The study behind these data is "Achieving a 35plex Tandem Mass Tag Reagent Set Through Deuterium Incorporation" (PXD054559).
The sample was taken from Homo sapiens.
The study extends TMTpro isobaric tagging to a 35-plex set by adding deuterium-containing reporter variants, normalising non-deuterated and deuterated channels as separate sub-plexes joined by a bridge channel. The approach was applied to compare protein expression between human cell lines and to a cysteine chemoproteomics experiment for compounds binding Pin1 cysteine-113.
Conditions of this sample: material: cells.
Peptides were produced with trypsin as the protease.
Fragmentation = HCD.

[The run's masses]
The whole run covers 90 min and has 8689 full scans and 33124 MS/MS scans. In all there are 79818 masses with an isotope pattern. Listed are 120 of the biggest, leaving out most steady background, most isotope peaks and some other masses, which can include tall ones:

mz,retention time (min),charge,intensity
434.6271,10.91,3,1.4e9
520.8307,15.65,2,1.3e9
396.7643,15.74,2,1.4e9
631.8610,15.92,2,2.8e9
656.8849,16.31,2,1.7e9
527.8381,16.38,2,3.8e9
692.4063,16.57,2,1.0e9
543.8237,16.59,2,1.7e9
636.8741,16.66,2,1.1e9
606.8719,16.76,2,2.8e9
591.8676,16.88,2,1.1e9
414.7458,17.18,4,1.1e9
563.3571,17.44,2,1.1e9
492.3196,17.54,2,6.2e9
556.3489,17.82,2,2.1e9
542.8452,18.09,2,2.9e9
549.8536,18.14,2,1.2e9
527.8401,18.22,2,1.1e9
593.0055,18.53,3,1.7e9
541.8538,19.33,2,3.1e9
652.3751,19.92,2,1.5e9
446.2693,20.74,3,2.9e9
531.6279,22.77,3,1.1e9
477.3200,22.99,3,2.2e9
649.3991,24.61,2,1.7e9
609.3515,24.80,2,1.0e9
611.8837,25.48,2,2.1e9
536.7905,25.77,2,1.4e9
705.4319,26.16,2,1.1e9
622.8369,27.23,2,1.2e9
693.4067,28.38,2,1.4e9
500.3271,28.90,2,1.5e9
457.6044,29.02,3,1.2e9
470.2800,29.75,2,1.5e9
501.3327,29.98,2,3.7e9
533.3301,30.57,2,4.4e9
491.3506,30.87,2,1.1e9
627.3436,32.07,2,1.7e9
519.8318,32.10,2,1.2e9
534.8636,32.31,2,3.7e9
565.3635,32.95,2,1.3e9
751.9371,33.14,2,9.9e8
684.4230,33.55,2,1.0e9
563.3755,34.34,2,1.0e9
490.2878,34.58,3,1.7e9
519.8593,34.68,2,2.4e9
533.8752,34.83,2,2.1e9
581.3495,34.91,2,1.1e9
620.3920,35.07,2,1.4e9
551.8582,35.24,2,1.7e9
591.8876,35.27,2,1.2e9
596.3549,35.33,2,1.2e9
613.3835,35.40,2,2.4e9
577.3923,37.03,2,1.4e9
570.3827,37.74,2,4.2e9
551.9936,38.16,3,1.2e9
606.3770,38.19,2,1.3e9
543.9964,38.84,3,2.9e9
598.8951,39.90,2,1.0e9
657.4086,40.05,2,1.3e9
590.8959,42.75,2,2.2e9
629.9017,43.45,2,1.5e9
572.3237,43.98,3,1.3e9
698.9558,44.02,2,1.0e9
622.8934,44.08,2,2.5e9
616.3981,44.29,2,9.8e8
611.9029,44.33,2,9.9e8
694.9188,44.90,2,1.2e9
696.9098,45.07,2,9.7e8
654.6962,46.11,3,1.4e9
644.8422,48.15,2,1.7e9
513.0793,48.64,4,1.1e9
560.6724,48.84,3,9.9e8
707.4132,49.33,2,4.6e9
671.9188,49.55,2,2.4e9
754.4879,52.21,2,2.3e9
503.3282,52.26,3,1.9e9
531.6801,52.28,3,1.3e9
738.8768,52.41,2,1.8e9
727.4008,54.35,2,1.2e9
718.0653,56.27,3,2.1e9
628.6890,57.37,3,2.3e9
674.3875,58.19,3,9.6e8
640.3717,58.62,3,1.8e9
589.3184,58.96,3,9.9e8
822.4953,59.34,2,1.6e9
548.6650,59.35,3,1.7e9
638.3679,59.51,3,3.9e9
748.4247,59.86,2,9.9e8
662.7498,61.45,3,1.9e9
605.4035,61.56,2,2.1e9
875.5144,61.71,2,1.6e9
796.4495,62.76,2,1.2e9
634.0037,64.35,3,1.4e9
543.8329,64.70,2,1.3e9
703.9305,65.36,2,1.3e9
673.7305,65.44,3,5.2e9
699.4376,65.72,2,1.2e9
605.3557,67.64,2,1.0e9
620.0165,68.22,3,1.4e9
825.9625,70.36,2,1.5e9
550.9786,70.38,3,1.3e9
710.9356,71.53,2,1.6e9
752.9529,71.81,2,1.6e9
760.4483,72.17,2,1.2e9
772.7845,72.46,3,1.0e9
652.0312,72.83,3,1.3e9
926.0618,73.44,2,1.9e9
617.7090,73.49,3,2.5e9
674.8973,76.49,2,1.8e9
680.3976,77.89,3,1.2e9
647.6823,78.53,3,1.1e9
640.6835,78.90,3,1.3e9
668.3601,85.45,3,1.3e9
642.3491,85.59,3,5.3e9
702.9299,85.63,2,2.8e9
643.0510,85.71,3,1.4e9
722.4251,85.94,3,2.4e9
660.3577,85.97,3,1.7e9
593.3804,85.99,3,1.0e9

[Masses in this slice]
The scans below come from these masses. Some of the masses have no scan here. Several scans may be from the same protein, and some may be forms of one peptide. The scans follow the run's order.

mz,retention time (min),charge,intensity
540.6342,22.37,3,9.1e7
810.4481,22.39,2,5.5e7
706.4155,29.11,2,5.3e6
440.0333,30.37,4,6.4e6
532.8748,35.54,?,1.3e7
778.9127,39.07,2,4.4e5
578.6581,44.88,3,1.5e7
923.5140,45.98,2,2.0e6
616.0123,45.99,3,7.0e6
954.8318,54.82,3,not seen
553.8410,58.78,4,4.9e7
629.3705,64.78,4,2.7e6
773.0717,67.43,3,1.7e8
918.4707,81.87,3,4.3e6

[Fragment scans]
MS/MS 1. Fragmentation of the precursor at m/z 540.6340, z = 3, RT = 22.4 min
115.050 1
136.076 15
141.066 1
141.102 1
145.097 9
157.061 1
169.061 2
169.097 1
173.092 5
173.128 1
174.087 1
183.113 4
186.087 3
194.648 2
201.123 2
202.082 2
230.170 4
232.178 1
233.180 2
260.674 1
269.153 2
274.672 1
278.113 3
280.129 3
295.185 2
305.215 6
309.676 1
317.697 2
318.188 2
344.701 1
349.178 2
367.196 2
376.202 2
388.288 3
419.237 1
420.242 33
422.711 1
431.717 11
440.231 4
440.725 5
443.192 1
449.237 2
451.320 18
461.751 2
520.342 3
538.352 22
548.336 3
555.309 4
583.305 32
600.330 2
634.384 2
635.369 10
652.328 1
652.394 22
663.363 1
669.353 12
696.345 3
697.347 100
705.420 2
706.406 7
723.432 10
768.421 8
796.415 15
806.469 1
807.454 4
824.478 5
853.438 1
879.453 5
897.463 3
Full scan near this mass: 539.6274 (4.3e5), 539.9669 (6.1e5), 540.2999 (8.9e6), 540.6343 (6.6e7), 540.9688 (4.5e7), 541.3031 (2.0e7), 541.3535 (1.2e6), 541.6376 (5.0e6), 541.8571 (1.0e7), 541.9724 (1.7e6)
Rank 1: (+304.21)-DYNVTANSK(+304.21)
Posterior probability: 99%
What each peak is: immonium Y = 136.08, int. TA-CO = 145.10, int. TA = 173.09, int. VT-CO = 173.13, int. NS-CO = 174.09, int. VT-H2O = 183.11, int. AN = 186.09, int. VT = 201.12, int. NS = 202.08, y2-H2O^2 = 260.67, int. YN = 278.11, cleaved tag = 305.22, y3-H2O^2 = 317.70, y3-NH3^2 = 318.19, b1 = 420.24, y1 = 451.32, y2-H2O = 520.34, y2 = 538.35, a2 = 555.31, b2 = 583.31, y3-H2O = 634.38, y3-NH3 = 635.37, y3 = 652.39, a3 = 669.35, b3 = 697.35, y4-H2O = 705.42, y4-NH3 = 706.41, y4 = 723.43, a4 = 768.42, b4 = 796.42, y5-H2O = 806.47, y5-NH3 = 807.45, y5 = 824.48, b5-H2O = 879.45, b5 = 897.46

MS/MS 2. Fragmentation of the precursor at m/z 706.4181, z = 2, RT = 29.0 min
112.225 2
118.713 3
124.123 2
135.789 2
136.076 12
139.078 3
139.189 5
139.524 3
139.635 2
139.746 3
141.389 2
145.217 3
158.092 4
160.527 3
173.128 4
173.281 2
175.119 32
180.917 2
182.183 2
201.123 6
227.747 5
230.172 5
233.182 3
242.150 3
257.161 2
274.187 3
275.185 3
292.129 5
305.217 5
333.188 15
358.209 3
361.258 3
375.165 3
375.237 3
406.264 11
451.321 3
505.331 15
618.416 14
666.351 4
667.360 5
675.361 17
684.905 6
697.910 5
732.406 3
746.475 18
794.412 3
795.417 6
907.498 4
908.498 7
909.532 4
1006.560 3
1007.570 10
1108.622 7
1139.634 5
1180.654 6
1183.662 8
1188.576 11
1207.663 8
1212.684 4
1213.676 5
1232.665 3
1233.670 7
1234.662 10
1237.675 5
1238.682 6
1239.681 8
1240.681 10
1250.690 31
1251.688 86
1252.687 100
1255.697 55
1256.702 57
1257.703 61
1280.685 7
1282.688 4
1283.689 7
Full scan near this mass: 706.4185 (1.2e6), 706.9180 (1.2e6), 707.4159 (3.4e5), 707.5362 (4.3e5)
Rank 1: (+304.21)-TVIQYQTVR
Posterior probability: 99%
What each peak is: immonium Y = 136.08, y1-NH3 = 158.09, y1 = 175.12, y2-NH3 = 257.16, y2 = 274.19, y3-NH3 = 358.21, y3 = 375.24, b1 = 406.26, b2 = 505.33, b3 = 618.42, y5 = 666.35, precursor-NH3^2 = 697.91, b4 = 746.48, y6 = 794.41, y7 = 907.50, b5 = 909.53, y8 = 1006.56

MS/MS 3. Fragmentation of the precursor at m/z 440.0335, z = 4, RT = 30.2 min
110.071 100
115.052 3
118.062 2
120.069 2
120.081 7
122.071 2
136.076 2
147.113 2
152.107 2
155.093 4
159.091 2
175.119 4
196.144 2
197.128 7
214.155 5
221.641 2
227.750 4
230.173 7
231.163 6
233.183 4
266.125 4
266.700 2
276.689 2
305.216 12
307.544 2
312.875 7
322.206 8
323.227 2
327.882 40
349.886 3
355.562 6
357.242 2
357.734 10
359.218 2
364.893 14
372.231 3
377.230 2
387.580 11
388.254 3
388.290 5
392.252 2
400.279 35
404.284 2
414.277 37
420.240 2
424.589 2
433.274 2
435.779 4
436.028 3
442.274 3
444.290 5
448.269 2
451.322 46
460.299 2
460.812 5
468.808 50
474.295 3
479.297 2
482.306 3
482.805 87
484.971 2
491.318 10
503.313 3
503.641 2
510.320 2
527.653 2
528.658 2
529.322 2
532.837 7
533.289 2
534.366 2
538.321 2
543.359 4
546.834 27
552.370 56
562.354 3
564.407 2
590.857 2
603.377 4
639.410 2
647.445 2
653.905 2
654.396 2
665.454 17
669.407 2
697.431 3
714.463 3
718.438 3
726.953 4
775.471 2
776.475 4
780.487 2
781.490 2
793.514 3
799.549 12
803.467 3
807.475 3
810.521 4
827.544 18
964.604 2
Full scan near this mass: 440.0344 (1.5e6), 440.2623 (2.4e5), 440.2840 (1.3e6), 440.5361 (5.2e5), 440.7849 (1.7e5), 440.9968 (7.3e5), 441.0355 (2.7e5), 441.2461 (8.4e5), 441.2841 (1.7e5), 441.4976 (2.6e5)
Rank 1: (+304.21)-RVPGLHQLTK(+304.21)
Posterior probability: 99%
What each peak is: immonium H = 110.07, int. VP = 197.13, b1^2 = 231.16, int. HQ = 266.13, y2^2 = 276.69, cleaved tag = 305.22, b6^3 = 322.21, b4^2 = 357.73, b7^3 = 364.89, y4-H2O^2 = 388.25, b5^2 = 414.28, precursor-NH3^4 = 435.78, precursor-NH3^4 isotope = 436.03, y1 = 451.32, b6-NH3^2 = 474.30, b6^2 = 482.81, int. PGLHQ = 533.29, b7-NH3^2 = 538.32, b2-NH3 = 543.36, b7^2 = 546.83, y2 = 552.37, y8-NH3^2 = 590.86, b8^2 = 603.38, y3-H2O = 647.45, b9^2 = 653.91, y3 = 665.45, b4-NH3 = 697.43, b4 = 714.46, y4 = 793.51, a5 = 799.55, b5-NH3 = 810.52, b5 = 827.54, b6 = 964.60

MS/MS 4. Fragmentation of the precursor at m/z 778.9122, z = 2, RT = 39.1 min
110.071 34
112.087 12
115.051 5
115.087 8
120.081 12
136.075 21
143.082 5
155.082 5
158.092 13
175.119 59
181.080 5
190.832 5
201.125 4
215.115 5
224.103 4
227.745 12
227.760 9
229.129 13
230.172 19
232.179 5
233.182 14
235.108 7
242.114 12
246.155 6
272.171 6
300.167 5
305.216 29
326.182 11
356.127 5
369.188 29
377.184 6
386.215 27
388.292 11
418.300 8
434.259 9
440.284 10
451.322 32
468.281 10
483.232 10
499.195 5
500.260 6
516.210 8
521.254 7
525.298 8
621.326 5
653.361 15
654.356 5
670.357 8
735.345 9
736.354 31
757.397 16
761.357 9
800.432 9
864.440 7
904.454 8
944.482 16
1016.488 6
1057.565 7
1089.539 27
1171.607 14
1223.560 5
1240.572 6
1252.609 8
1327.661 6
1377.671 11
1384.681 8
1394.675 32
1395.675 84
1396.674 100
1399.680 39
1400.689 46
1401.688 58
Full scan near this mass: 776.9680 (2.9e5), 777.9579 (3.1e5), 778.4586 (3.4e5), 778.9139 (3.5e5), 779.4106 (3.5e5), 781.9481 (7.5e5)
Rank 1: (+304.21)-YGQFSGLNPGGR
Posterior probability: 99%
What each peak is: immonium R-NH3 = 112.09, immonium F = 120.08, immonium Y = 136.08, y1-NH3 = 158.09, y1 = 175.12, y2-NH3 = 215.12, cleaved tag = 305.22, y4-NH3 = 369.19, y4 = 386.22, a1 = 440.28, b1 = 468.28, y5-NH3 = 483.23, y5 = 500.26, b2 = 525.30, b3 = 653.36, y7 = 670.36, y8 = 757.40, b4 = 800.43, y9 = 904.45, b6 = 944.48, b7 = 1057.57, y11 = 1089.54, b8 = 1171.61

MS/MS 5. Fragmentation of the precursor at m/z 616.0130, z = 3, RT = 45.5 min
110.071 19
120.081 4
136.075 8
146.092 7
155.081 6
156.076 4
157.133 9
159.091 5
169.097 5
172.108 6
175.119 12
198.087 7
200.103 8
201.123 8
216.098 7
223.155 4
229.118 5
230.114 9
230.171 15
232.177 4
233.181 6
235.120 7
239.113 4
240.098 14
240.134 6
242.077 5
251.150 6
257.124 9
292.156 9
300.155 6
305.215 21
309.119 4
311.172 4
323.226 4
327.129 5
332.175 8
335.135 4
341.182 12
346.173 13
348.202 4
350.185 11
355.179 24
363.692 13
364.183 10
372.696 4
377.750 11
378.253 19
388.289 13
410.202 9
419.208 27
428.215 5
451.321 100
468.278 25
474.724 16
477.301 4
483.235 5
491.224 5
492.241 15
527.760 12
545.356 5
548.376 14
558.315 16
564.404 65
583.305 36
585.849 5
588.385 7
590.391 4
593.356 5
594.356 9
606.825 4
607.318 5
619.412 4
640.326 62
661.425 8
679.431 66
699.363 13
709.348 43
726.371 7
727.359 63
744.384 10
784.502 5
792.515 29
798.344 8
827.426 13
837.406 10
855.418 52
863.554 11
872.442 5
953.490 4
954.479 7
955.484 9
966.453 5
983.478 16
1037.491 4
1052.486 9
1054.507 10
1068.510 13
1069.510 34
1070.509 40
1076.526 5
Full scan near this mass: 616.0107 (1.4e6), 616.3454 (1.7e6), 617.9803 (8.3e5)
Rank 1: (+304.21)-YDGSQQALDLK(+304.21)
Posterior probability: 99%
What each peak is: immonium Y = 136.08, int. QA-CO = 172.11, int. SQ-H2O = 198.09, int. QA = 200.10, int. LD-CO = 201.12, int. SQ = 216.10, int. LD = 229.12, int. QQ = 257.12, int. ALD = 300.16, cleaved tag = 305.22, int. QALD = 428.22, y1 = 451.32, b1 = 468.28, y2 = 564.40, b2 = 583.31, b3 = 640.33, y3-H2O = 661.43, y3 = 679.43, a4 = 699.36, b4-H2O = 709.35, b4 = 727.36, y4 = 792.52, a5 = 827.43, b5-H2O = 837.41, b5 = 855.42, y5 = 863.55, a6 = 955.48, b6-NH3 = 966.45, b6 = 983.48, b7-NH3 = 1037.49, b7 = 1054.51

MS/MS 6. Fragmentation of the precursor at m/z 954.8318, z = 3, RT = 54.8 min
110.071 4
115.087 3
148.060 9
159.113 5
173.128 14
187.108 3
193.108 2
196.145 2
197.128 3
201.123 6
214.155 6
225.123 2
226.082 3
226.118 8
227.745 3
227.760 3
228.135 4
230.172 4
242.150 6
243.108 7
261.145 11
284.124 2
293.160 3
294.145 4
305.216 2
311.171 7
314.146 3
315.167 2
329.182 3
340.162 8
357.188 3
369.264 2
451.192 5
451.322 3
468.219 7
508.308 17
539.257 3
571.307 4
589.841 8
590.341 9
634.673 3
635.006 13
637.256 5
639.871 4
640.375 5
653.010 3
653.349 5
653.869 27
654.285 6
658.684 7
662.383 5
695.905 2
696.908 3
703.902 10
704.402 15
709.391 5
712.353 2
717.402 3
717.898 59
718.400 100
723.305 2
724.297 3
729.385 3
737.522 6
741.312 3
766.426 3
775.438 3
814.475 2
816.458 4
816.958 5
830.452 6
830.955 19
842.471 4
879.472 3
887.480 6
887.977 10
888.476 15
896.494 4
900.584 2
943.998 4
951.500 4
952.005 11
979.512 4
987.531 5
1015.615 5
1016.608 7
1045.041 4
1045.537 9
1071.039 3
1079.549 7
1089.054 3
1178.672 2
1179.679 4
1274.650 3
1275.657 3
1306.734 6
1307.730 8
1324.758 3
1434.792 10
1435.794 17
Rank 1: (+304.21)-K(+304.21)YDYQQPQNQADSVQLSLE
Posterior probability: 99%
What each peak is: y1 = 148.06, y2 = 261.15, cleaved tag = 305.22, int. QLS-H2O = 311.17, int. NQA = 314.15, int. SVQ = 315.17, int. QLS = 329.18, int. PQN = 340.16, b1^2 = 369.26, int. QPQN = 468.22, b3^2 = 508.31, int. PQNQA = 539.26, y5-H2O = 571.31, b4^2 = 589.84, b4^2 isotope = 590.34, b5^2 = 653.87, int. PQNQAD = 654.29, b6-NH3^2 = 709.39, b6^2 = 717.90, b6^2 isotope = 718.40, b1 = 737.52, b7^2 = 766.43, b8^2 = 830.45, b9^2 = 887.48, b9^2 isotope = 887.98, b9^2 2nd isotope = 888.48, b2 = 900.58, b10^2 = 951.50, b3 = 1015.62, b13-NH3^2 = 1079.55, b4 = 1178.67, b5 = 1306.73, b5 isotope = 1307.73, b6 = 1434.79, b6 isotope = 1435.79

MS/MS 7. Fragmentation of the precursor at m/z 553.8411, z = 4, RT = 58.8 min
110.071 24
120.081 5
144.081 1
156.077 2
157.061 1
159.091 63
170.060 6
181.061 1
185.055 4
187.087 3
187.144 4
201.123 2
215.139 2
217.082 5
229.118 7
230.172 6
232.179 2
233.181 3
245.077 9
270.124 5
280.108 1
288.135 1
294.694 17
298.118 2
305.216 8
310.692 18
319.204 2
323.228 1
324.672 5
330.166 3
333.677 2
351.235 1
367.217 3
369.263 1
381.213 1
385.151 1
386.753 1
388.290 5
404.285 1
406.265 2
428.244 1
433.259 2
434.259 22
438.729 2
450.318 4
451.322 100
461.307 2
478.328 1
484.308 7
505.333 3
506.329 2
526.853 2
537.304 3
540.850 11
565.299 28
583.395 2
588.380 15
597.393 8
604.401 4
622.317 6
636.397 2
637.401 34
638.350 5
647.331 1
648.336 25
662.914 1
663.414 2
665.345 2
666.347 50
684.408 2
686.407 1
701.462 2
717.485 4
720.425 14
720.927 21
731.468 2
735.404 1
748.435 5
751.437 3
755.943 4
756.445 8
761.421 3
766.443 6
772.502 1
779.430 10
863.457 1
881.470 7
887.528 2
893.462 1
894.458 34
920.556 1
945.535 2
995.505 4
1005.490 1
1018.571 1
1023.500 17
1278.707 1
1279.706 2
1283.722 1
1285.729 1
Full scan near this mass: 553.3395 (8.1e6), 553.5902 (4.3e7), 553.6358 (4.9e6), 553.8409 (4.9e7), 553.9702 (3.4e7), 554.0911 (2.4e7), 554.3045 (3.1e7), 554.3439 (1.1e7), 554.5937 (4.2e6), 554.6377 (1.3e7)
Rank 1: (+304.21)-K(+304.21)TELIMDAIHK(+304.21) with an M+1 precursor
Posterior probability: 99%
What each peak is: immonium H = 110.07, y2^2 = 294.69, cleaved tag = 305.22, y3^2 = 351.24, b1^2 = 369.26, y4^2 = 386.75, y1 = 451.32, b3^2 = 484.31, b4^2 = 540.85, y2 = 588.38, b5^2 = 597.39, b6^2 = 662.91, b6^2 isotope = 663.41, y3 = 701.46, b7^2 = 720.43, b7^2 isotope = 720.93, b8^2 = 755.94, b8^2 isotope = 756.45, y4 = 772.50, y5 = 887.53, y6 = 1018.57

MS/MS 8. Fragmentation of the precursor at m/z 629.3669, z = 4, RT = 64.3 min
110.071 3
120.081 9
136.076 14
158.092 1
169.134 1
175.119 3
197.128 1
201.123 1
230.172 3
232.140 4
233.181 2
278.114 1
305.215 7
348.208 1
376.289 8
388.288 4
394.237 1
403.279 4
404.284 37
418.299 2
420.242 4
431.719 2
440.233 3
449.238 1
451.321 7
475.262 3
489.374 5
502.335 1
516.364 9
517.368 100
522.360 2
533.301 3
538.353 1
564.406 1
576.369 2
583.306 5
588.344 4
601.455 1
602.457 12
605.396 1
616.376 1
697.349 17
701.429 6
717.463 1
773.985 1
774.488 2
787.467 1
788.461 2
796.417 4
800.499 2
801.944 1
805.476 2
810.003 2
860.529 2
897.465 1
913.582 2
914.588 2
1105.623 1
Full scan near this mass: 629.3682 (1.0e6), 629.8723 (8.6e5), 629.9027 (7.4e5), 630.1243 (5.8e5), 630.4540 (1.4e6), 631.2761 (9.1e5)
Relative to scan 1, this peptide measures about 894.56 Da heavier. Recurring here: scan 1's b1, b2, b3, b4 and b5.
Rank 1: (+304.21)-DYNVTANSK(+304.21)LVIITAGAR
Posterior probability: 99%
What each peak is: immonium Y = 136.08, y1-NH3 = 158.09, y1 = 175.12, cleaved tag = 305.22, b1 = 420.24, y5 = 475.26, b2 = 583.31, y6 = 588.34, b3 = 697.35, y7 = 701.43, y12^2 = 773.99, y12^2 isotope = 774.49, b4 = 796.42, y8 = 800.50, b5 = 897.47, y9 = 913.58

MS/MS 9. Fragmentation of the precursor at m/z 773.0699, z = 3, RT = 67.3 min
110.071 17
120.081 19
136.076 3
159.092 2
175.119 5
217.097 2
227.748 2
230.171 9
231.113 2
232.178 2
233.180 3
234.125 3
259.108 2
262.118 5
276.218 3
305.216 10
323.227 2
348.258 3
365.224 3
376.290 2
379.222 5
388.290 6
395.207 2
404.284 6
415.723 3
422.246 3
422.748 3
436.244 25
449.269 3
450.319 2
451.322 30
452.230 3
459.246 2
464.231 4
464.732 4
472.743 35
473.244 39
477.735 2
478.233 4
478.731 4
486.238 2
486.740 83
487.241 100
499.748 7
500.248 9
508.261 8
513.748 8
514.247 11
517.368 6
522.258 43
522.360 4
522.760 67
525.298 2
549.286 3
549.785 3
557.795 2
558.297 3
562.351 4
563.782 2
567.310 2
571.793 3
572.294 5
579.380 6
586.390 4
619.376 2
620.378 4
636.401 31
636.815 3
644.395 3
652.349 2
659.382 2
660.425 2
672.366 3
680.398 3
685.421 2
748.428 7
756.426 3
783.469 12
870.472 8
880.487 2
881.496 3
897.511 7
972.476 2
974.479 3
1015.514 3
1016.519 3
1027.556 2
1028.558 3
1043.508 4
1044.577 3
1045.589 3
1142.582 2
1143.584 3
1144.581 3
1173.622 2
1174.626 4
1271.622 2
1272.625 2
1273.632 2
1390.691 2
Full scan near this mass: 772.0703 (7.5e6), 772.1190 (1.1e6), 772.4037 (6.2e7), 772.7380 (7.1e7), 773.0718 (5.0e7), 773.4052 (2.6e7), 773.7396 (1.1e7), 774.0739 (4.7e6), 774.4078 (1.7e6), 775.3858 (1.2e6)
Rank 1: not identified

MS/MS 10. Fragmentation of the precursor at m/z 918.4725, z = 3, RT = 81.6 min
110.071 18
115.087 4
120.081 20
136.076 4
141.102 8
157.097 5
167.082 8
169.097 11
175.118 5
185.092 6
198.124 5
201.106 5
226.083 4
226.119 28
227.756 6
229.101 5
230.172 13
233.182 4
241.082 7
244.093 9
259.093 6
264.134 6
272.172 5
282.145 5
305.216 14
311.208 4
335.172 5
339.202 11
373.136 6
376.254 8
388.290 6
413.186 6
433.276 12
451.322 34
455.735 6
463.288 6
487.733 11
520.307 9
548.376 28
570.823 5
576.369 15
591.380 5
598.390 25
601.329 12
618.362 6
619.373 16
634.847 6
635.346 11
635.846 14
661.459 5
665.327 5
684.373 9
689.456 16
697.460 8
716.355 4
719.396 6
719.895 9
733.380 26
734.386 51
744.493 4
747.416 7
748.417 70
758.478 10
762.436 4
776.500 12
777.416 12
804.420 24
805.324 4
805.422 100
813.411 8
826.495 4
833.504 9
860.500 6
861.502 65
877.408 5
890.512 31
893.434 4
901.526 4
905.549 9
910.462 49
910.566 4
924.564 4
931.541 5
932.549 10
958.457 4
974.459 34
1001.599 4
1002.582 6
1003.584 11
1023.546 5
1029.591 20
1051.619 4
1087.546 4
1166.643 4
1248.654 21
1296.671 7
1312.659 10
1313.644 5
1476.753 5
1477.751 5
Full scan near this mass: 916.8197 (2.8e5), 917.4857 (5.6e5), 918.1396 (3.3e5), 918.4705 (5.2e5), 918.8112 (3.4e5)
Rank 1: (+304.21)-AGSVELPAPSPMPQLPPDTLEM(+15.99)R
Posterior probability: 90%
What each peak is: y1 = 175.12, int. PSP-H2O = 264.13, int. PSP = 282.15, cleaved tag = 305.22, int. PQL = 339.20, b1 = 376.25, int. PSPM = 413.19, b2 = 433.28, y8-CH4SO^2 = 455.74, y8^2 = 487.73, b3 = 520.31, a4 = 591.38, y5-CH4SO = 601.33, b4 = 619.37, y5 = 665.33, y6-CH4SO = 716.36, b5 = 748.42, y7-CH4SO = 813.41, a6 = 833.50, b6 = 861.50, y7 = 877.41, y8-CH4SO = 910.46, y8 = 974.46, a8 = 1001.60, y9-CH4SO = 1023.55, b8 = 1029.59, y9 = 1087.55, y11-CH4SO = 1248.65, y11 = 1312.66, y13-CH4SO = 1476.75, y13-CH4SO isotope = 1477.75
Apparently also in the isolation window: (+304.21)-ASLLSFQDEEEENEEVFK(+304.21) [z=3] - y1 = 451.32, b3 = 576.37, y2 = 598.39, b4 = 689.46, y3 = 697.46, y4 = 826.50, b7 = 1051.62, b8 = 1166.64

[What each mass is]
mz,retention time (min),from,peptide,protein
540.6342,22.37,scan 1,(+304.21)-DYNVTANSK(+304.21),LDHA
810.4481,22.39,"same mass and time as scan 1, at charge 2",(+304.21)-DYNVTANSK(+304.21),LDHA
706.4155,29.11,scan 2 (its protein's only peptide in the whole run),(+304.21)-TVIQYQTVR,CTDNEP1 (rests on one peptide)
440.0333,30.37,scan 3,(+304.21)-RVPGLHQLTK(+304.21),RPP25L
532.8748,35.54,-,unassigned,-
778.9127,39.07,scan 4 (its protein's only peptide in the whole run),(+304.21)-YGQFSGLNPGGR,PPP1CA (rests on one peptide)
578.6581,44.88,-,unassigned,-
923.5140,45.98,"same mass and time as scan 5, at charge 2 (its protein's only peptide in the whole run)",(+304.21)-YDGSQQALDLK(+304.21),NXF1 (rests on one peptide)
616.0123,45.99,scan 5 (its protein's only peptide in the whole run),(+304.21)-YDGSQQALDLK(+304.21),NXF1 (rests on one peptide)
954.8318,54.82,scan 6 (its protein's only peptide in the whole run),(+304.21)-K(+304.21)YDYQQPQNQADSVQLSLE,SMIM19 (rests on one peptide)
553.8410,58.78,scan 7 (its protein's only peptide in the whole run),(+304.21)-K(+304.21)TELIMDAIHK(+304.21) with an M+1 precursor,PSTPIP2 (rests on one peptide)
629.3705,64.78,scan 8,(+304.21)-DYNVTANSK(+304.21)LVIITAGAR,LDHA
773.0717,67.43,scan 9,unassigned,-
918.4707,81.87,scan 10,(+304.21)-AGSVELPAPSPMPQLPPDTLEM(+15.99)R,RPP25L

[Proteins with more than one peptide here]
- Scans 1 and 8: 2 peptides of L-lactate dehydrogenase A chain (LDHA, P00338). These scans cover residues 82-99 of its 332 residues.
- Scans 3 and 10: 2 peptides of Ribonuclease P protein subunit p25-like protein (RPP25L, Q8N5L8). These scans cover residues 7-29 and 77-86 of its 163 residues.